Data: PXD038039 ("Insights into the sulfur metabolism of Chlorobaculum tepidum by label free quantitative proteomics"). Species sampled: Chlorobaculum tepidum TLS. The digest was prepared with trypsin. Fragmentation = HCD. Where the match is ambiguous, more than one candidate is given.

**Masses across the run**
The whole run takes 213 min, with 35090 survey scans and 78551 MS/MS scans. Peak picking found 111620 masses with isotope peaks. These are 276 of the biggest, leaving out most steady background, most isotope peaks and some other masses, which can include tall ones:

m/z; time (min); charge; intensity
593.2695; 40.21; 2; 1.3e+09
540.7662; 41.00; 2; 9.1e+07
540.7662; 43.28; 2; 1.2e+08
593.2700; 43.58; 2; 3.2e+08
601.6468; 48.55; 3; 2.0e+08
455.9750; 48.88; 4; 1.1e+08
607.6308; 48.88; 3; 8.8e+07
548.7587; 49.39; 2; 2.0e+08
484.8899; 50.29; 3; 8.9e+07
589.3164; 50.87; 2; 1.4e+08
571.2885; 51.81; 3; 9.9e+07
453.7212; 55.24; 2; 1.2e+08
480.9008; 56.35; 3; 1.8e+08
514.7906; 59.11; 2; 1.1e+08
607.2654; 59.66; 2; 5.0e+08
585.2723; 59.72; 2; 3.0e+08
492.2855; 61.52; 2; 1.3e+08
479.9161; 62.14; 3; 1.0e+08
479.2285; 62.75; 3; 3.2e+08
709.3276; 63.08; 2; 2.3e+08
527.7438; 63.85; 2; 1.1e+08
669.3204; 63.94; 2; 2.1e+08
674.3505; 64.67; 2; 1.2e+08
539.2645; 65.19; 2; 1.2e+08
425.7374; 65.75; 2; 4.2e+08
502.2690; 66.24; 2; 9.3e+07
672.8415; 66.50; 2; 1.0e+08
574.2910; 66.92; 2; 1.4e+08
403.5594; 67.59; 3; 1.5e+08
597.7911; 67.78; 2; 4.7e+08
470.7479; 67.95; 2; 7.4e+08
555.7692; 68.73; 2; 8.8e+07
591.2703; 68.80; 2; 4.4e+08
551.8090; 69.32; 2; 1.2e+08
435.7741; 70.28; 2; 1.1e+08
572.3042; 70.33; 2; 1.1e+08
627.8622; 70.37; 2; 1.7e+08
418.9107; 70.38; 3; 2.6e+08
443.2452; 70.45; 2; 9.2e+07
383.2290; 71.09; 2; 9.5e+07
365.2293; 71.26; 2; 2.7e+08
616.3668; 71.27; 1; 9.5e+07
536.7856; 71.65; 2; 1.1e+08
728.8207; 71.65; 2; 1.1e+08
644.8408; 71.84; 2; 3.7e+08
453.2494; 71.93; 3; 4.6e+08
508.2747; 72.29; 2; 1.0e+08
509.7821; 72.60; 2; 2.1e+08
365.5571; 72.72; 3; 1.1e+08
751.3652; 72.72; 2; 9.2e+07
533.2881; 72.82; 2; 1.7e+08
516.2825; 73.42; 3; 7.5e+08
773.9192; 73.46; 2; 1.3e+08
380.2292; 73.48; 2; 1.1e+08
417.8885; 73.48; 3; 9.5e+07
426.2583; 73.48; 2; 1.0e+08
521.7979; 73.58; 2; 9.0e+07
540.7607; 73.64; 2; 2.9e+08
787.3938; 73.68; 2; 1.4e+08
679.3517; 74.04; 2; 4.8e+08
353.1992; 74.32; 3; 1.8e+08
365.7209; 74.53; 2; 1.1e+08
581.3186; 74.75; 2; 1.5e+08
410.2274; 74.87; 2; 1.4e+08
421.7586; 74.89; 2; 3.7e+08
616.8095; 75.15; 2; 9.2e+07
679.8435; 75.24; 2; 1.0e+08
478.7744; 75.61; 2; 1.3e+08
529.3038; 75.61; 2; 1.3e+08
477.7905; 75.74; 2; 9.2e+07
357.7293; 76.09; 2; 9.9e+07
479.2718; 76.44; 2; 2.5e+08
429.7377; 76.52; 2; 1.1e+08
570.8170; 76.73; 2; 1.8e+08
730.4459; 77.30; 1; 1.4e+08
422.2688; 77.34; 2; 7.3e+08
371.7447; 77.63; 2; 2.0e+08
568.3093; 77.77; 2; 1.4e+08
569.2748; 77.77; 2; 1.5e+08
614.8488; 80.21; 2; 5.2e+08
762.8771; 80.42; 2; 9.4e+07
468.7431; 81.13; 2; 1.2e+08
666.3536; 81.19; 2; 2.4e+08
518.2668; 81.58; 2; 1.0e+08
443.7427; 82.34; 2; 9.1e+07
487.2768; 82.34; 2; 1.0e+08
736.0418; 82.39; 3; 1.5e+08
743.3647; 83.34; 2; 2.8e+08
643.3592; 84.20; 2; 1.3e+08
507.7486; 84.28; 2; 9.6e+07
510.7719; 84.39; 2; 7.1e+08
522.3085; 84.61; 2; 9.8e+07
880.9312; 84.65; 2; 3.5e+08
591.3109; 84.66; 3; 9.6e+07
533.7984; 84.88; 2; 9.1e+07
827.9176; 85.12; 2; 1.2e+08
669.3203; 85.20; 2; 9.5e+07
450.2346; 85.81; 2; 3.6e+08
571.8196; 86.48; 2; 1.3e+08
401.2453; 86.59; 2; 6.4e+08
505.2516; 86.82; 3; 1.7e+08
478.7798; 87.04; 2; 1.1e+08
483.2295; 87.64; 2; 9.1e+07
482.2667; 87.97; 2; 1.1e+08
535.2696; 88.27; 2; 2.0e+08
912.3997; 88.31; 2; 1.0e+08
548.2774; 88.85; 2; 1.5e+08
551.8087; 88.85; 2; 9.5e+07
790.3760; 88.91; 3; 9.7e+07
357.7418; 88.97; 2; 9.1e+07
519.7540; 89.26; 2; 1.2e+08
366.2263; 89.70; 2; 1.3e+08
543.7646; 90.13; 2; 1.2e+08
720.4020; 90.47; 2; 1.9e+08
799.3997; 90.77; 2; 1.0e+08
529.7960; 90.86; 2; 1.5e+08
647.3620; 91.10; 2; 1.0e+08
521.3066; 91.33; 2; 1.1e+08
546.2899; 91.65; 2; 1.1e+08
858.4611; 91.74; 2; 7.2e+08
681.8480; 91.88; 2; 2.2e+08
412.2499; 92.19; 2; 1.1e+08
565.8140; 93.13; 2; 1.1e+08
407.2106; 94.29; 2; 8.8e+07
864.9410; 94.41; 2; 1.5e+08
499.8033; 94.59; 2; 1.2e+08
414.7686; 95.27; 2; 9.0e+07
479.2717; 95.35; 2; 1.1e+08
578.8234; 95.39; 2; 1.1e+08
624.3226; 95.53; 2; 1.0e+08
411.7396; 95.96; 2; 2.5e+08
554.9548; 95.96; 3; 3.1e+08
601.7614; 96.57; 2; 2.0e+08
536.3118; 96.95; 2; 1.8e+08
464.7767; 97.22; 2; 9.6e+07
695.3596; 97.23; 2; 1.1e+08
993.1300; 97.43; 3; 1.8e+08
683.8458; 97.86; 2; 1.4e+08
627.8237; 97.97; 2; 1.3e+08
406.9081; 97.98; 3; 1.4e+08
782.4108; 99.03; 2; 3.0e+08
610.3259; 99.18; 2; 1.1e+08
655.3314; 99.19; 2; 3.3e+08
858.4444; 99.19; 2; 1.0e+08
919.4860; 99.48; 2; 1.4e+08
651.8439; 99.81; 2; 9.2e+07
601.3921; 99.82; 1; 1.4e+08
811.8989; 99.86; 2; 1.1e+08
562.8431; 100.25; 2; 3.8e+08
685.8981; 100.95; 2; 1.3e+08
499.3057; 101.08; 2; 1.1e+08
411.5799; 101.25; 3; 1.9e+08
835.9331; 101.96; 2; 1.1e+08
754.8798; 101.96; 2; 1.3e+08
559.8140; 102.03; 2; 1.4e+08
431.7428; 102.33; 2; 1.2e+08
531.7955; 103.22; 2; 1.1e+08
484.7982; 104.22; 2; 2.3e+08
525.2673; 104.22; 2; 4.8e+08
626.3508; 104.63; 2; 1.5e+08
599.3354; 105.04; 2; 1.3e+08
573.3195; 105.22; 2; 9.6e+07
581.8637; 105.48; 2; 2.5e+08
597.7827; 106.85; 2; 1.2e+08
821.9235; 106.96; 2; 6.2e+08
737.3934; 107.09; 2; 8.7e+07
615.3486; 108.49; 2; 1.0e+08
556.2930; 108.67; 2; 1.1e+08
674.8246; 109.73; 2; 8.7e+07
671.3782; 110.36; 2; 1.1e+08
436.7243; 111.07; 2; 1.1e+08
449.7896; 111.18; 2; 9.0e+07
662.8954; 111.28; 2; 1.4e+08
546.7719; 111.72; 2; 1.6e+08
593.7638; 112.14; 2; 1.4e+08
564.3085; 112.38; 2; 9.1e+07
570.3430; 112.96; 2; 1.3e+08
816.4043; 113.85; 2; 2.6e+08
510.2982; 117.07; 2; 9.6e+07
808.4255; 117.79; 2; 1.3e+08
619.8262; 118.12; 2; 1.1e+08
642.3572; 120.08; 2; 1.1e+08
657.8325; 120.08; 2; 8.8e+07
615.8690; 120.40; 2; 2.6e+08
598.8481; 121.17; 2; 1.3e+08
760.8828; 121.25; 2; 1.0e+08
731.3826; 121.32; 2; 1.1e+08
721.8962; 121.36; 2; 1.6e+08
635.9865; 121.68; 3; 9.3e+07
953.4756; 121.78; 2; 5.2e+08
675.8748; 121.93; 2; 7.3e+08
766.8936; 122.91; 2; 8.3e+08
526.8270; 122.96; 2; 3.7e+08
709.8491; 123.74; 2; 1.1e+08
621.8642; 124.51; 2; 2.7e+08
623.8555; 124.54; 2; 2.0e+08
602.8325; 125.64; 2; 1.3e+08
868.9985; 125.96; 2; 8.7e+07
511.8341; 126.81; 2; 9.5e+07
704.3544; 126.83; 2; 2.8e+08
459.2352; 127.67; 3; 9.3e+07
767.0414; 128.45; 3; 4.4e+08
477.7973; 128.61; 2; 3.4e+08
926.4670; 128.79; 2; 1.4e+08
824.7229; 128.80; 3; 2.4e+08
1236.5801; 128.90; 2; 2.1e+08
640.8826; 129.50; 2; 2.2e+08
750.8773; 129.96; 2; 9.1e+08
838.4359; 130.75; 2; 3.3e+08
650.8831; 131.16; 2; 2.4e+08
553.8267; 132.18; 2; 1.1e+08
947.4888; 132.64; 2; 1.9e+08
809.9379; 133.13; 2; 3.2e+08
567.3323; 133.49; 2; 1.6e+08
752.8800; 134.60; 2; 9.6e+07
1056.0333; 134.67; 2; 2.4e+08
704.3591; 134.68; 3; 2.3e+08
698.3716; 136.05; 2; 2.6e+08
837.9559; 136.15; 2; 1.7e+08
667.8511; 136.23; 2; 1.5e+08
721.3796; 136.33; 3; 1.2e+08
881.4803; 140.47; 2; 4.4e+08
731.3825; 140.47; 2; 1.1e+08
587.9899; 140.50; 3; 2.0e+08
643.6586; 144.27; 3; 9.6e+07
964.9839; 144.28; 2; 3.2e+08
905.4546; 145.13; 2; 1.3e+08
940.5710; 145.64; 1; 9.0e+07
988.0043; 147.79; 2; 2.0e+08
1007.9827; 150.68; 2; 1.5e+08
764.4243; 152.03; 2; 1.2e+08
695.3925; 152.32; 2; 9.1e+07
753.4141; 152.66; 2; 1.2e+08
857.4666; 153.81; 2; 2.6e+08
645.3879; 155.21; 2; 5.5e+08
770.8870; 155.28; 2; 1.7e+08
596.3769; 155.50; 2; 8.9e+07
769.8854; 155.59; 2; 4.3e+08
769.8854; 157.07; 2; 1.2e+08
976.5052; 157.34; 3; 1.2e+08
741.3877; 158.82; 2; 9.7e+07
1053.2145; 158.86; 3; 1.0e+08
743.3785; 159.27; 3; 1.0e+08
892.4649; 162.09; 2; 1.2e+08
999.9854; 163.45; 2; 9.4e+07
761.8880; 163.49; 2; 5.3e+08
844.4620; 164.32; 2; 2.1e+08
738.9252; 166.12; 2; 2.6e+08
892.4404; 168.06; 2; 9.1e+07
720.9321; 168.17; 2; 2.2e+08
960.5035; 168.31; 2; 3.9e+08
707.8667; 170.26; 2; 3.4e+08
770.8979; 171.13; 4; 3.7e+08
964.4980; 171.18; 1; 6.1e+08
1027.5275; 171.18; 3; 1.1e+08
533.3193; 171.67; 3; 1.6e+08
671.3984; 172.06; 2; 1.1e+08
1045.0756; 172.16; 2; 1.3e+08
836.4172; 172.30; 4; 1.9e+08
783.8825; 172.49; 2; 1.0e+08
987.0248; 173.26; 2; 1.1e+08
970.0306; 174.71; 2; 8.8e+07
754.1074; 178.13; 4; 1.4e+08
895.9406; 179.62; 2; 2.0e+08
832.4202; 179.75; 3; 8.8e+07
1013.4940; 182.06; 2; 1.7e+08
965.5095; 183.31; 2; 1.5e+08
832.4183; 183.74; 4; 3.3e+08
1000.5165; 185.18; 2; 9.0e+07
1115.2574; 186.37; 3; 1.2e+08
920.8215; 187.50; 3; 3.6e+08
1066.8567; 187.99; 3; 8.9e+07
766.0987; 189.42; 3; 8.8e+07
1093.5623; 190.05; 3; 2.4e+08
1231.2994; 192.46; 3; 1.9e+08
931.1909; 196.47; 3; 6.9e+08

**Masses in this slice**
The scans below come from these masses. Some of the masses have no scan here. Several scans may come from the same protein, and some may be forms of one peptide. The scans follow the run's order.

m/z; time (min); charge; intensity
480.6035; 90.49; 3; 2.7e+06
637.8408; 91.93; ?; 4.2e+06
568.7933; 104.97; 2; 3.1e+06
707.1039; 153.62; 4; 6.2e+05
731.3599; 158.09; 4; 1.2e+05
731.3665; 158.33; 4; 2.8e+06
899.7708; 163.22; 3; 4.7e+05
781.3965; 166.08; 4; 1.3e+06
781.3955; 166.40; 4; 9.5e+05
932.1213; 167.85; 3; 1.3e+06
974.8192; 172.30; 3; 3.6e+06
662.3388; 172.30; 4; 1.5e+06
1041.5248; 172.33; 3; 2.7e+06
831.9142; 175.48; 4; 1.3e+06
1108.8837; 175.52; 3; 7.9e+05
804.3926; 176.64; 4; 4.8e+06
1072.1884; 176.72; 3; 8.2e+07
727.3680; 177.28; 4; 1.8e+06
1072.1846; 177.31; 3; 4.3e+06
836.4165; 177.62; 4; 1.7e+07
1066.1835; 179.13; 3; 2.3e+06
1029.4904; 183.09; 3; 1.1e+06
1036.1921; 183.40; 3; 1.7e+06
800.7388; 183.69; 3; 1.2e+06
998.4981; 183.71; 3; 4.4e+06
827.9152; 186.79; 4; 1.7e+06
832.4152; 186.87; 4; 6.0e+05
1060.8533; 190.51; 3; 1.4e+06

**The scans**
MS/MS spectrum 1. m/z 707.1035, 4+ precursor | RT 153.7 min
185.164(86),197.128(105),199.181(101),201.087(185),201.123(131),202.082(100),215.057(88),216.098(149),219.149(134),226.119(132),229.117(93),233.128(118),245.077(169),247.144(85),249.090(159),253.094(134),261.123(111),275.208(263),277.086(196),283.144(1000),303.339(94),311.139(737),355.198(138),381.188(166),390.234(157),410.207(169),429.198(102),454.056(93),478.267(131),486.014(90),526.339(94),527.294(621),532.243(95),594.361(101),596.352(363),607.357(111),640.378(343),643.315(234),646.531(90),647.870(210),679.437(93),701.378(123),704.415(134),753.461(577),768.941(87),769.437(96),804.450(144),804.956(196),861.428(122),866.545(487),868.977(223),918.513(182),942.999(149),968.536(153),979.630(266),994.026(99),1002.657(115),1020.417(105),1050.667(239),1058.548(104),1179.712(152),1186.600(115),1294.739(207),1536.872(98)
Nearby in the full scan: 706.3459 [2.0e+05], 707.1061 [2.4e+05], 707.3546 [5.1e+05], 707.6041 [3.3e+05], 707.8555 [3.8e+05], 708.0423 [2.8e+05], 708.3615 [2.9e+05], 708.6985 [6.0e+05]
Identified fragments:
  275.208 y2
  390.234 y3
  527.294 y4
  640.378 y5
  753.461 y6
  866.545 y7
  979.630 y8
  1050.667 y9
  1179.712 y10
  1294.739 y11
  647.870 y11^2
  704.415 y12^2
  1536.872 y13
  768.941 y13^2
  804.450 y14^2
  868.977 y15^2
  311.139 b2
  410.207 b3
  283.144 a2
  201.087 internal-EA
  201.123 internal-VT
  202.082 internal-NS
  216.098 internal-TN
  219.149 internal-FV-CO
  229.117 internal-LD
  245.077 internal-DE
  247.144 internal-FV
  249.090 internal-TM(+15.99)
  253.094 internal-HD
  277.086 internal-M(+15.99)E
  381.188 internal-HDK
  429.198 internal-AELD
  769.437 y13^2 13C
  804.956 y14^2 13C
Top hit: YFVTNSETM(+15.99)EAELDEALILIHDKK (99%)
From: Chaperonin GroEL (groEL, Q8KF02)

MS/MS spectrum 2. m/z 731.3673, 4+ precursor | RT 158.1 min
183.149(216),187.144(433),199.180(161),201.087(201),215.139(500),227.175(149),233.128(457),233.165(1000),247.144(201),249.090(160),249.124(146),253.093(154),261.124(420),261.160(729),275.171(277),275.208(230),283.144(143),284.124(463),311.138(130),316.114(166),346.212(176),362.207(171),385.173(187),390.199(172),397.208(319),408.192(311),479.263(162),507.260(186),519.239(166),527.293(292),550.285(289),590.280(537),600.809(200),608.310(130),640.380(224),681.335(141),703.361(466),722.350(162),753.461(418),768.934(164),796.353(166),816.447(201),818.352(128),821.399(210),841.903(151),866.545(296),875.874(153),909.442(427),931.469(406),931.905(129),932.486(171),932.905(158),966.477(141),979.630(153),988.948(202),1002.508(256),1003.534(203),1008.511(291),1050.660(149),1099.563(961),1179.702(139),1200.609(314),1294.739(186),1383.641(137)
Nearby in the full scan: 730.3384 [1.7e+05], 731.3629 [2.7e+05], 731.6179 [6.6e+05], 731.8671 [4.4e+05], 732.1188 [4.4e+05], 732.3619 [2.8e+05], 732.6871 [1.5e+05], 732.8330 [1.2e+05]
Against scan 1, the neutral mass is about 97.06 Da heavier. Recurring here: scan 1's y5, y6, y7, y8, y9, y10, y11 and y13^2. Moved by the same mass: that scan's b2 to 408.192 (b3 here), b3 to 507.260 (b4 here).
Identified fragments:
  275.208 y2
  527.293 y4
  640.380 y5
  753.461 y6
  866.545 y7
  979.630 y8
  1050.660 y9
  1179.702 y10
  1294.739 y11
  768.934 y13^2
  261.124 b2
  408.192 b3
  507.260 b4
  608.310 b5
  722.350 b6
  233.128 a2
  479.263 a4
  316.114 internal-DEA
Top hit: PYFVTNSETM(+15.99)EAELDEALILIHDKK (99%)
From: Chaperonin GroEL (groEL, Q8KF02)

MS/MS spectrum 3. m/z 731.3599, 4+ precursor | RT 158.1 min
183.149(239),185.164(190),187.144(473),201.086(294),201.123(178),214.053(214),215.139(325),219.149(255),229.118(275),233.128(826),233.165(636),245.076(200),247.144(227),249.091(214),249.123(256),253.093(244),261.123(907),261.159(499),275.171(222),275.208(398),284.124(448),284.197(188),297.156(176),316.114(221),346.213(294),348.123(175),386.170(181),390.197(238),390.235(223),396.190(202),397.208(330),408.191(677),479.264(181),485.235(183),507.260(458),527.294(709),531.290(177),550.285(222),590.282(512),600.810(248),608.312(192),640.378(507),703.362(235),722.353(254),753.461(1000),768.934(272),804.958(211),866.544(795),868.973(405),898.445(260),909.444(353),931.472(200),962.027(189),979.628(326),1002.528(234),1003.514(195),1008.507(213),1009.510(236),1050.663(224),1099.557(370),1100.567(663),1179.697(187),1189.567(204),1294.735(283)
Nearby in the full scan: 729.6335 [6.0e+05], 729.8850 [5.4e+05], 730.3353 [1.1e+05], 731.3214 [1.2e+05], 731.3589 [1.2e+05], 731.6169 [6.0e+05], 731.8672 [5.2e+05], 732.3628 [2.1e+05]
Same precursor as scan 2 and at about the same time. The peaks in common include that scan's y4, y5, y6, y7, y8, y9, y11 and y13^2.
Identified fragments:
  275.208 y2
  390.235 y3
  527.294 y4
  640.378 y5
  753.461 y6
  866.544 y7
  979.628 y8
  1050.663 y9
  1294.735 y11
  768.934 y13^2
  868.973 y15^2
  261.123 b2
  408.191 b3
  507.260 b4
  608.312 b5
  722.353 b6
  233.128 a2
  479.264 a4
  201.086 internal-EA
  201.123 internal-VT
  219.149 internal-FV-CO
  229.118 internal-LD
  245.076 internal-DE
  247.144 internal-FV
  249.091 internal-TM(+15.99)
  253.093 internal-HD
  316.114 internal-DEA
  348.123 internal-M(+15.99)EA
Top hit: PYFVTNSETM(+15.99)EAELDEALILIHDKK (90%)
From: Chaperonin GroEL (groEL, Q8KF02)

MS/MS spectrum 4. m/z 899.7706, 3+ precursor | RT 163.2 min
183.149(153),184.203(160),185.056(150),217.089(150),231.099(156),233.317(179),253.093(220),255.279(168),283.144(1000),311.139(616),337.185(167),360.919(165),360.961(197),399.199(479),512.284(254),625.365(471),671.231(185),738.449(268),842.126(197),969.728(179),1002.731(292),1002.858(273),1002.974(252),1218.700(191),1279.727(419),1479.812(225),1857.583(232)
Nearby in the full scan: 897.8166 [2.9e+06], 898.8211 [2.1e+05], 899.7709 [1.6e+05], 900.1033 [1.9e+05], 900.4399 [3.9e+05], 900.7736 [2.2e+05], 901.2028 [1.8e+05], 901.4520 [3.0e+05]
Relative to scan 1, the neutral mass is about 128.09 Da lighter. The peaks in common include that scan's b2. Shifted by that mass: that scan's y4 to 399.199 (y3 here), y5 to 512.284 (y4 here), y6 to 625.365 (y5 here), y7 to 738.449 (y6 here).
Identified fragments:
  399.199 y3
  512.284 y4
  625.365 y5
  738.449 y6
  1279.727 y11
  1479.812 y13
  311.139 b2
  283.144 a2
  231.099 internal-ET
  253.093 internal-HD
Top hit: YFVTNSETM(+15.99)EAELDEALILIHDK (90%)
From: Chaperonin GroEL (groEL, Q8KF02)

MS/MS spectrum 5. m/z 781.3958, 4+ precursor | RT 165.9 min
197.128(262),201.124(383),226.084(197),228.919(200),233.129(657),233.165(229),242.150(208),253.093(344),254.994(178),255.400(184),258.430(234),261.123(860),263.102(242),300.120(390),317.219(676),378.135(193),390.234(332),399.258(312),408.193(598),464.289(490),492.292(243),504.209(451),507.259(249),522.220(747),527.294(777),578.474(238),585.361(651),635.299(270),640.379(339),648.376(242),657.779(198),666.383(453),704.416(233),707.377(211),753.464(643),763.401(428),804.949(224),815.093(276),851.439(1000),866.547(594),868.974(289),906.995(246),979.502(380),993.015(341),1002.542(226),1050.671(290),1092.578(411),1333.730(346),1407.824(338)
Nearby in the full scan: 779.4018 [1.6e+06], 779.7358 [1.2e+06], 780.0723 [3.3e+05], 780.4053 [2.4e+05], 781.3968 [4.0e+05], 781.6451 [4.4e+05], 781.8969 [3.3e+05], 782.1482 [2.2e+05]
Compared with scan 2, this peptide measures about 200.11 Da heavier. Shared peaks include scan 2's y4, y5, y6, y7 and y9. Moved by the same mass, divided by the ion's charge: that scan's b4 to 707.377 (b6 here), y13^2 to 868.974 (y15^2 here).
Identified fragments:
  390.234 y3
  527.294 y4
  640.379 y5
  753.464 y6
  866.547 y7
  1050.671 y9
  1407.824 y12
  704.416 y12^2
  868.974 y15^2
  993.015 y17^2
  201.124 b2
  707.377 b6
  378.135 internal-ETM(+15.99)
  408.193 internal-PYF
  507.259 internal-PYFV
Top hit: LSPYFVTNSETM(+15.99)EAELDEALILIHDKK (90%)
From: Chaperonin GroEL (groEL, Q8KF02)

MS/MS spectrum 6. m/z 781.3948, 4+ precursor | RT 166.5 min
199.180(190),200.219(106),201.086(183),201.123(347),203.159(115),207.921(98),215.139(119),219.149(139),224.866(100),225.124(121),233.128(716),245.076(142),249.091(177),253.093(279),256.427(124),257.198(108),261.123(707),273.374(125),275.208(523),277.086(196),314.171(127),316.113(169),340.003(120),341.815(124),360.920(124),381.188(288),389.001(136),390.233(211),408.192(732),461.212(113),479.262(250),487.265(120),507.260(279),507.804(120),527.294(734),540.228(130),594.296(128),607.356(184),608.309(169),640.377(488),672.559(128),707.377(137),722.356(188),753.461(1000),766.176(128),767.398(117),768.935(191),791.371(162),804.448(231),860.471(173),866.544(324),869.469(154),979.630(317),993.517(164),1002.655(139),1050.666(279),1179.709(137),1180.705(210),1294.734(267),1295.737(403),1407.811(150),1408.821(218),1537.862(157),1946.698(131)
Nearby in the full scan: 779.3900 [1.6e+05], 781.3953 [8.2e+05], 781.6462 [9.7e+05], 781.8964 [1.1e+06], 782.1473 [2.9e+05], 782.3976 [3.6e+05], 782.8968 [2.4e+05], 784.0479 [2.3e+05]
Same precursor as scan 5. Recurring here: that scan's b6, y3, y4, y5, y6, y7, y9 and y12.
Identified fragments:
  275.208 y2
  390.233 y3
  527.294 y4
  640.377 y5
  753.461 y6
  866.544 y7
  979.630 y8
  1050.666 y9
  1179.709 y10
  1294.734 y11
  1407.811 y12
  768.935 y13^2
  804.448 y14^2
  201.123 b2
  608.309 b5
  707.377 b6
  257.198 y2-H2O
  314.171 internal-AEL
  316.113 internal-DEA
  381.188 internal-HDK
  408.192 internal-PYF
  479.262 internal-LIHD
  507.260 internal-PYFV
  722.356 internal-PYFVTN
  1295.737 y11 13C
  1408.821 y12 13C
Top hit: LSPYFVTNSETM(+15.99)EAELDEALILIHDKK (99%)
From: Chaperonin GroEL (groEL, Q8KF02)

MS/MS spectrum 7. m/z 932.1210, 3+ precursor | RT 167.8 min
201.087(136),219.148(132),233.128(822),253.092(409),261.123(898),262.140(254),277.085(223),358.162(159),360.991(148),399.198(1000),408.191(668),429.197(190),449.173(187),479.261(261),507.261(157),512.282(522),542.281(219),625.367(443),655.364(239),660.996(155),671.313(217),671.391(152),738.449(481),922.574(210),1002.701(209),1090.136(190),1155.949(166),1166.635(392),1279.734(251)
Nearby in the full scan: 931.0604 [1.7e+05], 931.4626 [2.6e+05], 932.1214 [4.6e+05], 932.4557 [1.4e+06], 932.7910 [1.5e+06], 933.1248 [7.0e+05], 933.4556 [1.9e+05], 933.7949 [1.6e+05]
Compared with scan 4, this peptide measures about 97.05 Da heavier. Recurring here: scan 4's y3, y4, y5, y6 and y11. Shifted by that mass: that scan's b2 to 408.191 (b3 here).
Identified fragments:
  262.140 y2
  399.198 y3
  512.282 y4
  625.367 y5
  738.449 y6
  922.574 y8
  1166.635 y10
  1279.734 y11
  261.123 b2
  408.191 b3
  507.261 b4
  233.128 a2
  479.261 a4
  201.087 internal-EA
  253.092 internal-HD
  277.085 internal-M(+15.99)E
  358.162 internal-ELD
  429.197 internal-AELD
  449.173 internal-TM(+15.99)EA
Top hit: PYFVTNSETM(+15.99)EAELDEALILIHDK (90%)
From: Chaperonin GroEL (groEL, Q8KF02)

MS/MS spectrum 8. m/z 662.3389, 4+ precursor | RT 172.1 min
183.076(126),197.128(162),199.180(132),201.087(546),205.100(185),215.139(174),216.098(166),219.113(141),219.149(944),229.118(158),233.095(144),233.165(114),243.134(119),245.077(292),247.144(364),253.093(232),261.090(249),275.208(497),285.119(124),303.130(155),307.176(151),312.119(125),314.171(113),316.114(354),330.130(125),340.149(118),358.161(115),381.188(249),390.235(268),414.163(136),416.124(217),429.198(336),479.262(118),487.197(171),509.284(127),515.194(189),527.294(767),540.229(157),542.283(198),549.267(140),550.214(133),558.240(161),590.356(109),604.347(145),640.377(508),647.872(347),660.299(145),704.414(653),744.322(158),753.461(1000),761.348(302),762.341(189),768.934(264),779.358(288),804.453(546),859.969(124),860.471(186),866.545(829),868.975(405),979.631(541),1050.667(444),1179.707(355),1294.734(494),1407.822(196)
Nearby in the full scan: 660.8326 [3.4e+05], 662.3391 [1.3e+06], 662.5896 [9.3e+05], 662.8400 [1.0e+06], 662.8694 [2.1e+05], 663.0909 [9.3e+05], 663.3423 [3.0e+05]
Relative to scan 1, the neutral mass is about 179.06 Da lighter. The peaks in common include that scan's y9, y10, y11, y11^2, y12^2, y13^2, y14^2 and y15^2.
Identified fragments:
  275.208 y2
  390.235 y3
  527.294 y4
  640.377 y5
  753.461 y6
  866.545 y7
  979.631 y8
  1050.667 y9
  1179.707 y10
  590.356 y10^2
  1294.734 y11
  647.872 y11^2
  1407.822 y12
  704.414 y12^2
  768.934 y13^2
  804.453 y14^2
  868.975 y15^2
  247.144 b2
  549.267 b5
  779.358 b7
  509.284 y4-H2O
  859.969 y15-H2O^2
  660.299 b6-H2O
  761.348 b7-H2O
  219.149 a2
  183.076 internal-EA-H2O
  201.087 internal-EA
  205.100 internal-TM-CO
  215.139 internal-EL-CO
  216.098 internal-TN
  229.118 internal-LD
  233.095 internal-TM
  243.134 internal-EL
  245.077 internal-DE
  253.093 internal-HD
  261.090 internal-ME
  285.119 internal-TNS-H2O
  303.130 internal-TNS
  312.119 internal-EAE-H2O
  314.171 internal-AEL
  316.114 internal-DEA
  330.130 internal-EAE
  340.149 internal-ELD-H2O
  358.161 internal-ELD
  381.188 internal-HDK
  429.198 internal-AELD
  479.262 internal-LIHD
  860.471 y15-H2O^2 13C
Top hit: FVTNSETMEAELDEALILIHDKK (99%)
From: Chaperonin GroEL (groEL, Q8KF02)

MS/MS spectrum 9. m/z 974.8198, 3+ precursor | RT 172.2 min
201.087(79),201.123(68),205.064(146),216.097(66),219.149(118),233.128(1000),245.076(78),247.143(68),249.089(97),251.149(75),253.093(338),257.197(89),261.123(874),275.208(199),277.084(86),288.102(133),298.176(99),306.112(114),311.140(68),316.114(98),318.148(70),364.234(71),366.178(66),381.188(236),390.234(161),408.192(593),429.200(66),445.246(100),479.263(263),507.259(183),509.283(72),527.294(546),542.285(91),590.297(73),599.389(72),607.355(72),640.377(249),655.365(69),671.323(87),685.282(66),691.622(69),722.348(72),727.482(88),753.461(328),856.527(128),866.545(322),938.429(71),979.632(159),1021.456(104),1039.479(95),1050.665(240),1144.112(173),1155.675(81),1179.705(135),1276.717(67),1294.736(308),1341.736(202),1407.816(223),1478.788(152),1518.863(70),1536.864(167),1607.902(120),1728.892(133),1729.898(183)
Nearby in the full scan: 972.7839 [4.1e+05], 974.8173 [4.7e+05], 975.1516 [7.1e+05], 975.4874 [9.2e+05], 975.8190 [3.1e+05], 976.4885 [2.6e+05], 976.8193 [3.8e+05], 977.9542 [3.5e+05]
Same neutral mass as scan 2, at another charge, but 14 min later. Shared peaks include scan 2's y4, y5, y6, y7, y8, y9, y10 and y11.
Identified fragments:
  275.208 y2
  390.234 y3
  527.294 y4
  640.377 y5
  753.461 y6
  866.545 y7
  979.632 y8
  1050.665 y9
  1179.705 y10
  1294.736 y11
  1407.816 y12
  1536.864 y13
  1607.902 y14
  261.123 b2
  408.192 b3
  507.259 b4
  722.348 b6
  938.429 b8
  1039.479 b9
  257.197 y2-H2O
  509.283 y4-H2O
  1276.717 y11-H2O
  1518.863 y13-H2O
  590.297 b5-H2O
  1021.456 b9-H2O
  233.128 a2
  479.263 a4
  201.087 internal-EA
  201.123 internal-VT
  216.097 internal-TN
  219.149 internal-FV-CO
  245.076 internal-DE
  247.143 internal-FV
  249.089 internal-TM(+15.99)
  251.149 internal-IH
  253.093 internal-HD
  277.084 internal-M(+15.99)E
  311.140 internal-YF
  316.114 internal-DEA
  364.234 internal-LIH
  366.178 internal-IHD
  381.188 internal-HDK
  429.200 internal-AELD
Top hit: PYFVTNSETM(+15.99)EAELDEALILIHDKK (99%)
From: Chaperonin GroEL (groEL, Q8KF02)

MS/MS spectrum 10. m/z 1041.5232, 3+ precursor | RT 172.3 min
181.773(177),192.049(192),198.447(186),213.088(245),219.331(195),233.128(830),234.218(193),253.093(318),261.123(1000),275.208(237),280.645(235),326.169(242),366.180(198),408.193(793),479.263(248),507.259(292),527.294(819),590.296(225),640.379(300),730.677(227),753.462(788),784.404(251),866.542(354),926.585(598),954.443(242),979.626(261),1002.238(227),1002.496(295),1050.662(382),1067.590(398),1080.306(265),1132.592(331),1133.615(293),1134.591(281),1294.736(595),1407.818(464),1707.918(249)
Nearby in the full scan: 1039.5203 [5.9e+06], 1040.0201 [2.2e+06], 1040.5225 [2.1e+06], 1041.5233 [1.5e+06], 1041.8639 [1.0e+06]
The same neutral mass as scan 6, at another charge, but 6 min later. The peaks in common include that scan's y4, y5, y6, y7, y8, y9, y11 and y12.
Identified fragments:
  275.208 y2
  527.294 y4
  640.379 y5
  753.462 y6
  866.542 y7
  979.626 y8
  1050.662 y9
  1294.736 y11
  1407.818 y12
  590.296 b5-H2O
  366.180 internal-IHD
  408.193 internal-PYF
  479.263 internal-LIHD
  507.259 internal-PYFV
Top hit: LSPYFVTNSETM(+15.99)EAELDEALILIHDKK (90%)
From: Chaperonin GroEL (groEL, Q8KF02)

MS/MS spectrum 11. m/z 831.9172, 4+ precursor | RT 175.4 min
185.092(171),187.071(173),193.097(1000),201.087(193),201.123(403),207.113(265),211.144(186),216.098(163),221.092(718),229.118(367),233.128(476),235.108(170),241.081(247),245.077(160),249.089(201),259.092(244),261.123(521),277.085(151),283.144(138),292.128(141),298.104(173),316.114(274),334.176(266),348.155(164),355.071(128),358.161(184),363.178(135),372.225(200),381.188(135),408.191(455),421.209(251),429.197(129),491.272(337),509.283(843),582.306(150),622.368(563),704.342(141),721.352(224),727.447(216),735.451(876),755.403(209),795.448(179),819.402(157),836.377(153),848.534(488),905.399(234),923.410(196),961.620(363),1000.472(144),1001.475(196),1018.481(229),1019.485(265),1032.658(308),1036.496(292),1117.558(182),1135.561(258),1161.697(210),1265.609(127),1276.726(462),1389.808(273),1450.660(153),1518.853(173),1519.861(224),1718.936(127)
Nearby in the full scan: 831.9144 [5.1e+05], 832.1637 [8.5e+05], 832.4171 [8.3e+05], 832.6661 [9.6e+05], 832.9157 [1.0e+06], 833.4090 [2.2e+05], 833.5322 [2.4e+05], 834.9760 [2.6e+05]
Identified fragments:
  372.225 y3
  509.283 y4
  622.368 y5
  735.451 y6
  848.534 y7
  961.620 y8
  1032.658 y9
  1161.697 y10
  1276.726 y11
  1389.808 y12
  1518.853 y13
  795.448 y14^2
  1718.936 y15
  221.092 b2
  334.176 b3
  421.209 b4
  491.272 y4-H2O
  193.097 a2
  185.092 internal-SP
  201.087 internal-EA
  201.123 internal-LS
  216.098 internal-TN
  229.118 internal-LD
  233.128 internal-PY-CO
  245.077 internal-DE
  249.089 internal-TM(+15.99)
  261.123 internal-PY
  277.085 internal-M(+15.99)E
  298.104 internal-DEA-H2O
  316.114 internal-DEA
  348.155 internal-SPY
  358.161 internal-ELD
  363.178 internal-HD(-18.01)K
  408.191 internal-PYF
  429.197 internal-AELD
  1519.861 y13 13C
Top hit: GYLSPYFVTNSETM(+15.99)EAELDEALILIHD(-18.01)KK (85%)
From: Chaperonin GroEL (groEL, Q8KF02)

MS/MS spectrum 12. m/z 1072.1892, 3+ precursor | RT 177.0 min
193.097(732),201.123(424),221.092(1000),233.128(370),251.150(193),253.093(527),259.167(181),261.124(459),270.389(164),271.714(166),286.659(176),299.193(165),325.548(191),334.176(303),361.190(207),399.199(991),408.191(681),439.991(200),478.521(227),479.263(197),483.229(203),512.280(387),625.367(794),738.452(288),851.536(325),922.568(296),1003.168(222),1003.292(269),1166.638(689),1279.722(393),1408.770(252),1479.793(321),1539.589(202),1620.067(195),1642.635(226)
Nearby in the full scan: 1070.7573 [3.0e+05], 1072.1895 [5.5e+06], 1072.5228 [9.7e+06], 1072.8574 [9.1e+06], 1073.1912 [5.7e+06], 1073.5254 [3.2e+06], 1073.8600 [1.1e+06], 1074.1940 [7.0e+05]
Against scan 7, this peptide measures about 420.20 Da heavier. Shared peaks include scan 7's y3, y4, y5, y6, y8, y10 and y11.
Identified fragments:
  399.199 y3
  512.280 y4
  625.367 y5
  738.452 y6
  851.536 y7
  922.568 y8
  1166.638 y10
  1279.722 y11
  1408.770 y12
  1479.793 y13
  221.092 b2
  334.176 b3
  193.097 a2
  201.123 internal-LS
  233.128 internal-PY-CO
  251.150 internal-IH
  253.093 internal-HD
  261.124 internal-PY
  408.191 internal-PYF
  479.263 internal-LIHD
Top hit: GYLSPYFVTNSETM(+15.99)EAELDEALILIHDK (90%)
From: Chaperonin GroEL (groEL, Q8KF02)

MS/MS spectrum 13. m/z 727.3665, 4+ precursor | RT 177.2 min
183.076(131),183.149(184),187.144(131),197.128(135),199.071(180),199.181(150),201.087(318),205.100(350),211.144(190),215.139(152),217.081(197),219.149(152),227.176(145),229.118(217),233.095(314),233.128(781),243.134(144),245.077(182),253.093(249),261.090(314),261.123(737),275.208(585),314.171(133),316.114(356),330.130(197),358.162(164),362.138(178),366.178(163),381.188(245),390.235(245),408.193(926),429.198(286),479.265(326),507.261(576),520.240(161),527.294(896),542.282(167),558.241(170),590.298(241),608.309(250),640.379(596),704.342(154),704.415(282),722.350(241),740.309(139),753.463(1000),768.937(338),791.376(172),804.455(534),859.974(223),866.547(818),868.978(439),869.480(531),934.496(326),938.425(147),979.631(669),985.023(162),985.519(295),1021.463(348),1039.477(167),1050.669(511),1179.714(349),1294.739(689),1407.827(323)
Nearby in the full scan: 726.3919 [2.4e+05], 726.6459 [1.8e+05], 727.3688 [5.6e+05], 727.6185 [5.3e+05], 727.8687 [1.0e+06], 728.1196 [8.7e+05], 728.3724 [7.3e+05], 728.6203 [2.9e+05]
Compared with scan 3, this peptide measures about 15.97 Da lighter. Recurring here: scan 3's y5, y6, y7, y8, y9, y11, y13^2 and y15^2.
Identified fragments:
  275.208 y2
  390.235 y3
  527.294 y4
  640.379 y5
  753.463 y6
  866.547 y7
  979.631 y8
  1050.669 y9
  1179.714 y10
  1294.739 y11
  1407.827 y12
  704.415 y12^2
  768.937 y13^2
  804.455 y14^2
  868.978 y15^2
  934.496 y16^2
  985.023 y17^2
  261.123 b2
  408.193 b3
  507.261 b4
  608.309 b5
  722.350 b6
  938.425 b8
  1039.477 b9
  859.974 y15-H2O^2
  590.298 b5-H2O
  704.342 b6-H2O
  791.376 b7-H2O
  1021.463 b9-H2O
  233.128 a2
  479.265 a4
  183.076 internal-EA-H2O
  199.071 internal-SE-H2O
  199.181 internal-LI-CO
  201.087 internal-EA
  205.100 internal-TM-CO
  215.139 internal-EL-CO
  217.081 internal-SE
  227.176 internal-LI
  229.118 internal-LD
  233.095 internal-TM
  243.134 internal-EL
  245.077 internal-DE
  253.093 internal-HD
  261.090 internal-ME
  314.171 internal-AEL
  316.114 internal-DEA
  330.130 internal-EAE
  358.162 internal-ELD
  362.138 internal-ETM
  366.178 internal-IHD
  381.188 internal-HDK
  429.198 internal-AELD
  869.480 y15^2 13C
  985.519 y17^2 13C
Top hit: PYFVTNSETMEAELDEALILIHDKK (99%)
From: Chaperonin GroEL (groEL, Q8KF02)

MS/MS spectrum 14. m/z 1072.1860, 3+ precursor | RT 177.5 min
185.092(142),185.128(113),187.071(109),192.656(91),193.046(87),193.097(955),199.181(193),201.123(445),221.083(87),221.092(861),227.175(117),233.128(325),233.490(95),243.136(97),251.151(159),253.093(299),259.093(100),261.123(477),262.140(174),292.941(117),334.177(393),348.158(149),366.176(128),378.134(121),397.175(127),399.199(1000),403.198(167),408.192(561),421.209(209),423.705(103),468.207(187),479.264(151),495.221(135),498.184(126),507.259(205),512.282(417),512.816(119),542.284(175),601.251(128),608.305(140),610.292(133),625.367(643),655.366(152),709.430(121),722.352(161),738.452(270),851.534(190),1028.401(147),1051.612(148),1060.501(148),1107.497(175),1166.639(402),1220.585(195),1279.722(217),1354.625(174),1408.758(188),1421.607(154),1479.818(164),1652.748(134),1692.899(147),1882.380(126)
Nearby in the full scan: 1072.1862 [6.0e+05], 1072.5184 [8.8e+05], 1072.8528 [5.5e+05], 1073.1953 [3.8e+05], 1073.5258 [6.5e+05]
Same precursor as scan 12. Recurring here: scan 12's y4, y5, y6, y7, y10, y11, y12 and y13.
Identified fragments:
  262.140 y2
  399.199 y3
  512.282 y4
  625.367 y5
  738.452 y6
  851.534 y7
  1051.612 y9
  1166.639 y10
  1279.722 y11
  1408.758 y12
  1479.818 y13
  221.092 b2
  334.177 b3
  421.209 b4
  403.198 b4-H2O
  193.097 a2
  185.092 internal-SP
  185.128 internal-AL
  199.181 internal-LI-CO
  201.123 internal-LS
  227.175 internal-LI
  233.128 internal-PY-CO
  243.136 internal-EL
  251.151 internal-IH
  253.093 internal-HD
  261.123 internal-PY
  348.158 internal-SPY
  366.176 internal-IHD
  378.134 internal-ETM(+15.99)
  408.192 internal-PYF
  479.264 internal-LIHD
  495.221 internal-SPYF
  507.259 internal-PYFV
  608.305 internal-PYFVT
  722.352 internal-PYFVTN
Top hit: GYLSPYFVTNSETM(+15.99)EAELDEALILIHDK (99%)
From: Chaperonin GroEL (groEL, Q8KF02)

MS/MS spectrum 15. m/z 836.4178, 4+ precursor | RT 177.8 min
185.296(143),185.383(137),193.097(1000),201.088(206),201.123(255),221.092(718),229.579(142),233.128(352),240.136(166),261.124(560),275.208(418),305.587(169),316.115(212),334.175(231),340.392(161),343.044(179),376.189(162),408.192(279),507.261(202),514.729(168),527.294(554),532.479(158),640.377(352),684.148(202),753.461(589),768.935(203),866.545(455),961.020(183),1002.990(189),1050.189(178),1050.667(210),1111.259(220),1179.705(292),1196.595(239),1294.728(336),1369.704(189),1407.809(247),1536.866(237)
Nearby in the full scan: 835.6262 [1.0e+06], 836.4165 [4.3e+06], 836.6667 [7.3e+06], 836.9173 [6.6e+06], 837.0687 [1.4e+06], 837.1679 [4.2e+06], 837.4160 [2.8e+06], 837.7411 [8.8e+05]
Compared with scan 11, the neutral mass is about 18.00 Da heavier. Recurring here: scan 11's b2 and b3. Moved by the same mass: scan 11's y4 to 527.294, y5 to 640.377, y6 to 753.461, y7 to 866.545, y9 to 1050.667.
Identified fragments:
  275.208 y2
  527.294 y4
  640.377 y5
  753.461 y6
  866.545 y7
  1050.667 y9
  1179.705 y10
  1294.728 y11
  1407.809 y12
  1536.866 y13
  768.935 y13^2
  221.092 b2
  334.175 b3
  193.097 a2
  201.088 internal-EA
  201.123 internal-LS
  233.128 internal-PY-CO
  261.124 internal-PY
  316.115 internal-DEA
  408.192 internal-PYF
  507.261 internal-PYFV
Top hit: GYLSPYFVTNSETM(+15.99)EAELDEALILIHDKK (90%)
From: Chaperonin GroEL (groEL, Q8KF02)

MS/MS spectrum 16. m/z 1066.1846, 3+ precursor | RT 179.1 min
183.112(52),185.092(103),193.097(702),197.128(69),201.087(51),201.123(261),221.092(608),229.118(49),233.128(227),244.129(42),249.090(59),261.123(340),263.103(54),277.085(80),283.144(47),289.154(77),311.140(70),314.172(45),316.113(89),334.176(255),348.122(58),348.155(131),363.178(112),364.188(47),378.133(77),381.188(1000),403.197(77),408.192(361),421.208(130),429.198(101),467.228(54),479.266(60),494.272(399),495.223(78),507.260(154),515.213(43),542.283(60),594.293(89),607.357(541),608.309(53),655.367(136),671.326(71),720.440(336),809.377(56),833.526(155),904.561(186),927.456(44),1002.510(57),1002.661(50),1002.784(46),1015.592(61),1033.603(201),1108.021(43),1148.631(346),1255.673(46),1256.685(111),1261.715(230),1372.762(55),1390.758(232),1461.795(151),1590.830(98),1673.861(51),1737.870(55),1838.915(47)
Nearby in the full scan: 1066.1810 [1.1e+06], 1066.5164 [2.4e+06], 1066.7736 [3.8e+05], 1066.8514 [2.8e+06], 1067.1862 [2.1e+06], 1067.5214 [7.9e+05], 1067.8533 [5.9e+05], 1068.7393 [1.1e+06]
Relative to scan 14, this peptide measures about 18.00 Da lighter. Recurring here: that scan's b2, b3 and b4. Shifted by that mass: scan 14's y2 to 244.129, y3 to 381.188, y4 to 494.272, y5 to 607.357, y6 to 720.440.
Identified fragments:
  244.129 y2
  381.188 y3
  494.272 y4
  607.357 y5
  720.440 y6
  833.526 y7
  904.561 y8
  1033.603 y9
  1148.631 y10
  1261.715 y11
  1390.758 y12
  1461.795 y13
  1590.830 y14
  1737.870 y15
  1838.915 y16
  221.092 b2
  334.176 b3
  421.208 b4
  927.456 b8
  363.178 y3-H2O
  1015.592 y9-H2O
  403.197 b4-H2O
  193.097 a2
  183.112 internal-LS-H2O
  185.092 internal-SP
  201.087 internal-EA
  201.123 internal-LS
  229.118 internal-LD
  233.128 internal-PY-CO
  249.090 internal-TM(+15.99)
  261.123 internal-PY
  277.085 internal-M(+15.99)E
  283.144 internal-YF-CO
  311.140 internal-YF
  314.172 internal-AEL
  316.113 internal-DEA
  348.122 internal-M(+15.99)EA
  348.155 internal-SPY
  364.188 internal-YLS
  378.133 internal-ETM(+15.99)
  408.192 internal-PYF
  429.198 internal-AELD
  495.223 internal-SPYF
  507.260 internal-PYFV
  608.309 internal-PYFVT
Top hit: GYLSPYFVTNSETM(+15.99)EAELDEALILIHD(-18.01)K (90%)
From: Chaperonin GroEL (groEL, Q8KF02)

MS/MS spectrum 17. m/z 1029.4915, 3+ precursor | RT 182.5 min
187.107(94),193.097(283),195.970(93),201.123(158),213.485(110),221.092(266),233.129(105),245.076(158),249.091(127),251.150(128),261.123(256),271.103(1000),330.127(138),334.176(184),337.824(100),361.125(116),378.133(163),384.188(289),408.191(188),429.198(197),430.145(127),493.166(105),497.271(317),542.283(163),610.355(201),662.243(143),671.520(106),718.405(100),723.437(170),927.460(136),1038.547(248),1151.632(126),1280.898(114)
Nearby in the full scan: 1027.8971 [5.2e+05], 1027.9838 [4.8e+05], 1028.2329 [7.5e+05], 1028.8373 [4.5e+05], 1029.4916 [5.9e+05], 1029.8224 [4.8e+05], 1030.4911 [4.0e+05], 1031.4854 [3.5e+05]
Relative to scan 14, the neutral mass is about 128.08 Da lighter. Recurring here: scan 14's b2 and b3. Shifted by that mass: that scan's y5 to 497.271 (y4 here), y6 to 610.355 (y5 here), y7 to 723.437 (y6 here), y10 to 1038.547 (y9 here), y11 to 1151.632 (y10 here).
Identified fragments:
  271.103 y2
  384.188 y3
  497.271 y4
  610.355 y5
  723.437 y6
  1038.547 y9
  1151.632 y10
  221.092 b2
  334.176 b3
  927.460 b8
  193.097 a2
  201.123 internal-LS
  233.129 internal-PY-CO
  245.076 internal-DE
  249.091 internal-TM(+15.99)
  251.150 internal-IH
  261.123 internal-PY
  330.127 internal-EAE
  378.133 internal-ETM(+15.99)
  408.191 internal-PYF
  429.198 internal-AELD
Top hit: GYLSPYFVTNSETM(+15.99)EAELDEALILIHD (90%)
From: Chaperonin GroEL (groEL, Q8KF02)

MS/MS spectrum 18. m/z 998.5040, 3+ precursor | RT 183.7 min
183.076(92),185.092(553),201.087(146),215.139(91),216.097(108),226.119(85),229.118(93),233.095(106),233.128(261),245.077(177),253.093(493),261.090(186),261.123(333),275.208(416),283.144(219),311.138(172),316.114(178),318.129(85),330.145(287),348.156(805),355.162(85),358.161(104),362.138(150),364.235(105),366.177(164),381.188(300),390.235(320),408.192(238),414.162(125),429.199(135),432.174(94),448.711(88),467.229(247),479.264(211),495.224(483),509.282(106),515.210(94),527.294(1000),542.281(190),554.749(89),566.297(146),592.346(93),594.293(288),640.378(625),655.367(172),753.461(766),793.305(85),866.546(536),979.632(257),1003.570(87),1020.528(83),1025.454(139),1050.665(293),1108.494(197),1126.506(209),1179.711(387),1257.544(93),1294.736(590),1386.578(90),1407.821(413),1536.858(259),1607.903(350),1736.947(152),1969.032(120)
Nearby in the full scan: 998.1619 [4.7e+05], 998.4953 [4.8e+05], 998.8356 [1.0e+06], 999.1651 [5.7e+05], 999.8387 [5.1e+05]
Compared with scan 13, this peptide measures about 87.05 Da heavier. The peaks in common include that scan's y5, y6, y7, y8, y9, y10, y11 and y12. Moved by the same mass: scan 13's b9 to 1126.506 (b10 here).
Identified fragments:
  275.208 y2
  390.235 y3
  527.294 y4
  640.378 y5
  753.461 y6
  866.546 y7
  979.632 y8
  1050.665 y9
  1179.711 y10
  1294.736 y11
  1407.821 y12
  1536.858 y13
  1607.903 y14
  1736.947 y15
  1969.032 y17
  185.092 b2
  348.156 b3
  495.224 b4
  594.293 b5
  1025.454 b9
  1126.506 b10
  1257.544 b11
  1386.578 b12
  509.282 y4-H2O
  330.145 b3-H2O
  1108.494 b10-H2O
  467.229 a4
  566.297 a5
  183.076 internal-EA-H2O
  201.087 internal-EA
  216.097 internal-TN
  229.118 internal-LD
  233.095 internal-TM
  233.128 internal-PY-CO
  245.077 internal-DE
  253.093 internal-HD
  261.090 internal-ME
  261.123 internal-PY
  283.144 internal-YF-CO
  311.138 internal-YF
  316.114 internal-DEA
  318.129 internal-SET
  358.161 internal-ELD
  362.138 internal-ETM
  364.235 internal-LIH
  366.177 internal-IHD
  381.188 internal-HDK
  408.192 internal-PYF
  429.199 internal-AELD
  432.174 internal-TNSE
  479.264 internal-LIHD
Top hit: SPYFVTNSETMEAELDEALILIHDKK (90%)
From: Chaperonin GroEL (groEL, Q8KF02)

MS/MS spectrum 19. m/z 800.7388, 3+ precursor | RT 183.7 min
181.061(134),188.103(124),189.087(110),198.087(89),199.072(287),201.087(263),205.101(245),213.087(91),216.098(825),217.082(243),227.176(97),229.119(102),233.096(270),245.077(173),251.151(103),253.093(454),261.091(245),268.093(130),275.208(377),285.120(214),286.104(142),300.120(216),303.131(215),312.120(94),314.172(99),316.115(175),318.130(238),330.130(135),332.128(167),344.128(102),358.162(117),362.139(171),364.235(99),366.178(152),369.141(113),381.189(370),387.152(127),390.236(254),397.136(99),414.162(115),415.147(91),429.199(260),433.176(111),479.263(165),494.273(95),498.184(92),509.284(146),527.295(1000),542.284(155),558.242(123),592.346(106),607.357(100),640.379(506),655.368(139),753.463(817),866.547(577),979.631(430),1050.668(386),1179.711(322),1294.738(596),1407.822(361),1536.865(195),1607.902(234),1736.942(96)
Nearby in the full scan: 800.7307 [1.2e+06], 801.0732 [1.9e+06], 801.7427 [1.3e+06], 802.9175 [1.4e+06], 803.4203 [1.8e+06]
Compared with scan 8, this peptide measures about 246.13 Da lighter. Recurring here: scan 8's y5, y6, y7, y8, y9, y10, y11 and y12. Shifted by that mass: scan 8's b5 to 303.131 (b3 here).
Identified fragments:
  275.208 y2
  390.236 y3
  527.295 y4
  640.379 y5
  753.463 y6
  866.547 y7
  979.631 y8
  1050.668 y9
  1179.711 y10
  1294.738 y11
  1407.822 y12
  1536.865 y13
  1607.902 y14
  1736.942 y15
  216.098 b2
  303.131 b3
  509.284 y4-H2O
  198.087 b2-H2O
  199.072 b2-NH3
  285.120 b3-H2O
  286.104 b3-NH3
  414.162 b4-H2O
  415.147 b4-NH3
  188.103 a2
  189.087 internal-SE-CO
  201.087 internal-EA
  205.101 internal-TM-CO
  217.082 internal-SE
  227.176 internal-LI
  229.119 internal-LD
  233.096 internal-TM
  245.077 internal-DE
  251.151 internal-IH
  253.093 internal-HD
  261.091 internal-ME
  300.120 internal-SET-H2O
  312.120 internal-EAE-H2O
  314.172 internal-AEL
  316.115 internal-DEA
  318.130 internal-SET
  330.130 internal-EAE
  332.128 internal-MEA
  344.128 internal-ETM-H2O
  358.162 internal-ELD
  362.139 internal-ETM
  364.235 internal-LIH
  366.178 internal-IHD
  381.189 internal-HDK
  429.199 internal-AELD
  433.176 internal-TMEA
  479.263 internal-LIHD
  494.273 internal-IHDK
Top hit: TNSETMEAELDEALILIHDKK (99%)
From: Chaperonin GroEL (groEL, Q8KF02)

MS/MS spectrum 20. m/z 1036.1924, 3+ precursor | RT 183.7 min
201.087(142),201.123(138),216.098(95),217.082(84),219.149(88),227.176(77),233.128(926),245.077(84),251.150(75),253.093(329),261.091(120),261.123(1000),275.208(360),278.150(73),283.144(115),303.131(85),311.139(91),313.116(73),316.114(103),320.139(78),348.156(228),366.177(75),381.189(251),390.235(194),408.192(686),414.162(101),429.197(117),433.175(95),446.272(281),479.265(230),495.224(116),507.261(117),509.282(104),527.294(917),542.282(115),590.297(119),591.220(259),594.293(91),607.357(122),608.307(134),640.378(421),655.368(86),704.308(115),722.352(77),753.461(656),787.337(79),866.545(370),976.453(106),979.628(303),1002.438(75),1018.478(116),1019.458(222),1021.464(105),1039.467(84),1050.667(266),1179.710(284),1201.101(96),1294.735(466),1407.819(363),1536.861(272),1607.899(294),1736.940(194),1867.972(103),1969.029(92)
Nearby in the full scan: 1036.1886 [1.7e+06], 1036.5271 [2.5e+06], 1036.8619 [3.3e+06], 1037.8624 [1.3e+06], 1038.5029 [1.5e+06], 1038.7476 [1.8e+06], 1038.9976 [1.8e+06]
Compared with scan 10, the neutral mass is about 15.99 Da lighter. Shared peaks include that scan's y4, y5, y6, y7, y8, y9, y11 and y12.
Identified fragments:
  275.208 y2
  390.235 y3
  527.294 y4
  640.378 y5
  753.461 y6
  866.545 y7
  979.628 y8
  1050.667 y9
  1179.710 y10
  1294.735 y11
  1407.819 y12
  1536.861 y13
  1607.899 y14
  1736.940 y15
  1867.972 y16
  1969.029 y17
  201.123 b2
  608.307 b5
  509.282 y4-H2O
  590.297 b5-H2O
  201.087 internal-EA
  216.098 internal-TN
  217.082 internal-SE
  227.176 internal-LI
  233.128 internal-PY-CO
  245.077 internal-DE
  251.150 internal-IH
  253.093 internal-HD
  261.091 internal-ME
  261.123 internal-PY
  283.144 internal-YF-CO
  303.131 internal-TNS
  311.139 internal-YF
  316.114 internal-DEA
  348.156 internal-SPY
  366.177 internal-IHD
  381.189 internal-HDK
  408.192 internal-PYF
  429.197 internal-AELD
  433.175 internal-TMEA
  479.265 internal-LIHD
  495.224 internal-SPYF
  507.261 internal-PYFV
  722.352 internal-PYFVTN
Top hit: LSPYFVTNSETMEAELDEALILIHDKK (99%)
From: Chaperonin GroEL (groEL, Q8KF02)

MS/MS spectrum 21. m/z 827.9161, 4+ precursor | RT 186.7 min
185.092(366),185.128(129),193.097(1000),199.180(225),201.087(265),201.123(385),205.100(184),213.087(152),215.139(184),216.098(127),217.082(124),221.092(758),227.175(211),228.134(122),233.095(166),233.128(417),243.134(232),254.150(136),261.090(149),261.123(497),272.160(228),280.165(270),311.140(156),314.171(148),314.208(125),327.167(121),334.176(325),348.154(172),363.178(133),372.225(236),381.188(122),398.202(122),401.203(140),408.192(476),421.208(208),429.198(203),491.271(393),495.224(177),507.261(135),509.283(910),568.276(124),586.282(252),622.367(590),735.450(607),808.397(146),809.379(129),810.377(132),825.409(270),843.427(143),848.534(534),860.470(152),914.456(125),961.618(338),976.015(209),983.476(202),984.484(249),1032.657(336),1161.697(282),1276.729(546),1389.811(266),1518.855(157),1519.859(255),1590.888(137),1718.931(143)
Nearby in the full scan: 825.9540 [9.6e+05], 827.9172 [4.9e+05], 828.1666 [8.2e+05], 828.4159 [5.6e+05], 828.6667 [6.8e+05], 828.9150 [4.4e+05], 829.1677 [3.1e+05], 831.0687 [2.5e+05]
Compared with scan 11, the neutral mass is about 16.00 Da lighter. Recurring here: that scan's y7, y8, y9, y10, y11, y12, y13 and y15.
Identified fragments:
  372.225 y3
  509.283 y4
  622.367 y5
  735.450 y6
  848.534 y7
  961.618 y8
  1032.657 y9
  1161.697 y10
  1276.729 y11
  1389.811 y12
  1518.855 y13
  1718.931 y15
  976.015 y17^2
  221.092 b2
  334.176 b3
  421.208 b4
  491.271 y4-H2O
  810.377 b7-H2O
  193.097 a2
  185.092 internal-SP
  185.128 internal-AL
  199.180 internal-LI-CO
  201.087 internal-EA
  201.123 internal-LS
  205.100 internal-TM-CO
  215.139 internal-EL-CO
  216.098 internal-TN
  217.082 internal-SE
  227.175 internal-LI
  233.095 internal-TM
  233.128 internal-PY-CO
  243.134 internal-EL
  261.090 internal-ME
  261.123 internal-PY
  311.140 internal-YF
  314.171 internal-AEL
  348.154 internal-SPY
  363.178 internal-HD(-18.01)K
  408.192 internal-PYF
  429.198 internal-AELD
  495.224 internal-SPYF
  507.261 internal-PYFV
  1519.859 y13 13C
Top hit: GYLSPYFVTNSETMEAELDEALILIHD(-18.01)KK (85%)
From: Chaperonin GroEL (groEL, Q8KF02)

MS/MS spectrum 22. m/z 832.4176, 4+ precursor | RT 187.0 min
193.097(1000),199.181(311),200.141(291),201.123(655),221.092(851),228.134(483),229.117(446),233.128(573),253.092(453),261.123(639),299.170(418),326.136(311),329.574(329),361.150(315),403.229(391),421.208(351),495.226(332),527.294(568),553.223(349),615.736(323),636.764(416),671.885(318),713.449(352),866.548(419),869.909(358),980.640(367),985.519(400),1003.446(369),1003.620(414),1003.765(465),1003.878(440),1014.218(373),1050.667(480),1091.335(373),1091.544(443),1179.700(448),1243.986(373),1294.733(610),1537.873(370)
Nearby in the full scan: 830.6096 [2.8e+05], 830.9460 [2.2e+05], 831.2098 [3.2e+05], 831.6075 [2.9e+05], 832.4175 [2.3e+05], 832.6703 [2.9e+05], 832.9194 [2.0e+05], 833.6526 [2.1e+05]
Compared with scan 15, the neutral mass is about 16.00 Da lighter. Shared peaks include scan 15's b2, y4, y7, y9, y10 and y11.
Identified fragments:
  527.294 y4
  866.548 y7
  1050.667 y9
  1179.700 y10
  1294.733 y11
  221.092 b2
  421.208 b4
  193.097 a2
  495.226 internal-SPYF
Top hit: GYLSPYFVTNSETMEAELDEALILIHDKK (90%)
From: Chaperonin GroEL (groEL, Q8KF02)

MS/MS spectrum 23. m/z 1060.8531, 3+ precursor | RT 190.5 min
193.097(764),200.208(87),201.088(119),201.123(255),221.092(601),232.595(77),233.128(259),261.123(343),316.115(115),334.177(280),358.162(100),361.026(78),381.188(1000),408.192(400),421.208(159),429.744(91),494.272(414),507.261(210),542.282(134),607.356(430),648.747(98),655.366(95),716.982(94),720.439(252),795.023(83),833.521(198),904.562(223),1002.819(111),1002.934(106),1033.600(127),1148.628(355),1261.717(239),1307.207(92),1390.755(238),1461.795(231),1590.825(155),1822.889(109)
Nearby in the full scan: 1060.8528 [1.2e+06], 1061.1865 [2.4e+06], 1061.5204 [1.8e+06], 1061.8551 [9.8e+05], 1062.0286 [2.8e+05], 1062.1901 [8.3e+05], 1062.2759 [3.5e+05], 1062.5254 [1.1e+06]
Relative to scan 16, this peptide measures about 15.99 Da lighter. Recurring here: that scan's y7, y8, y9, y10, y11, y12, y13 and y14.
Identified fragments:
  381.188 y3
  494.272 y4
  607.356 y5
  720.439 y6
  833.521 y7
  904.562 y8
  1033.600 y9
  1148.628 y10
  1261.717 y11
  1390.755 y12
  1461.795 y13
  1590.825 y14
  221.092 b2
  334.177 b3
  421.208 b4
  193.097 a2
  201.088 internal-EA
  201.123 internal-LS
  233.128 internal-PY-CO
  261.123 internal-PY
  316.115 internal-DEA
  358.162 internal-ELD
  408.192 internal-PYF
  507.261 internal-PYFV
Top hit: GYLSPYFVTNSETMEAELDEALILIHD(-18.01)K (85%)
From: Chaperonin GroEL (groEL, Q8KF02)

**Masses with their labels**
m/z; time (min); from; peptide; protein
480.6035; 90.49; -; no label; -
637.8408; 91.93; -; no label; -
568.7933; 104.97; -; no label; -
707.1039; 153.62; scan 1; YFVTNSETM(+15.99)EAELDEALILIHDKK; groEL
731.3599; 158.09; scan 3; PYFVTNSETM(+15.99)EAELDEALILIHDKK; groEL
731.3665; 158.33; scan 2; PYFVTNSETM(+15.99)EAELDEALILIHDKK; groEL
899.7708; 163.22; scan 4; YFVTNSETM(+15.99)EAELDEALILIHDK; groEL
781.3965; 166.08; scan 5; LSPYFVTNSETM(+15.99)EAELDEALILIHDKK; groEL
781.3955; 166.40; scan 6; LSPYFVTNSETM(+15.99)EAELDEALILIHDKK; groEL
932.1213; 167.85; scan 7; PYFVTNSETM(+15.99)EAELDEALILIHDK; groEL
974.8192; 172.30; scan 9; PYFVTNSETM(+15.99)EAELDEALILIHDKK; groEL
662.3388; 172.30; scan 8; FVTNSETMEAELDEALILIHDKK; groEL
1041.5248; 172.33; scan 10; LSPYFVTNSETM(+15.99)EAELDEALILIHDKK; groEL
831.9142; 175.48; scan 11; GYLSPYFVTNSETM(+15.99)EAELDEALILIHD(-18.01)KK; groEL
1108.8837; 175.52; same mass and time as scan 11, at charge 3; GYLSPYFVTNSETM(+15.99)EAELDEALILIHD(-18.01)KK; groEL
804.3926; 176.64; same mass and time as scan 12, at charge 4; GYLSPYFVTNSETM(+15.99)EAELDEALILIHDK; groEL
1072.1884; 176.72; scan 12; GYLSPYFVTNSETM(+15.99)EAELDEALILIHDK; groEL
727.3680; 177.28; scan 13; PYFVTNSETMEAELDEALILIHDKK; groEL
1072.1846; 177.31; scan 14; GYLSPYFVTNSETM(+15.99)EAELDEALILIHDK; groEL
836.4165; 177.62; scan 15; GYLSPYFVTNSETM(+15.99)EAELDEALILIHDKK; groEL
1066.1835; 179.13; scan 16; GYLSPYFVTNSETM(+15.99)EAELDEALILIHD(-18.01)K; groEL
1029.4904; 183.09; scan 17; GYLSPYFVTNSETM(+15.99)EAELDEALILIHD; groEL
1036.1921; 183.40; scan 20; LSPYFVTNSETMEAELDEALILIHDKK; groEL
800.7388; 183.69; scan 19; TNSETMEAELDEALILIHDKK; groEL
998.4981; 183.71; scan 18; SPYFVTNSETMEAELDEALILIHDKK; groEL
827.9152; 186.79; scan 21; GYLSPYFVTNSETMEAELDEALILIHD(-18.01)KK; groEL
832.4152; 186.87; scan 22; GYLSPYFVTNSETMEAELDEALILIHDKK; groEL
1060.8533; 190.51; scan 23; GYLSPYFVTNSETMEAELDEALILIHD(-18.01)K; groEL

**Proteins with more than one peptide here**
- Scans 1, 2, 3, 4, 5, 6, 7, 8, 9, 10, 11, 12, 13, 14, 15, 16, 17, 18, 19, 20, 21, 22 and 23: 11 peptides of Chaperonin GroEL (groEL, Q8KF02). These scans cover residues 198-226 of its 545 residues.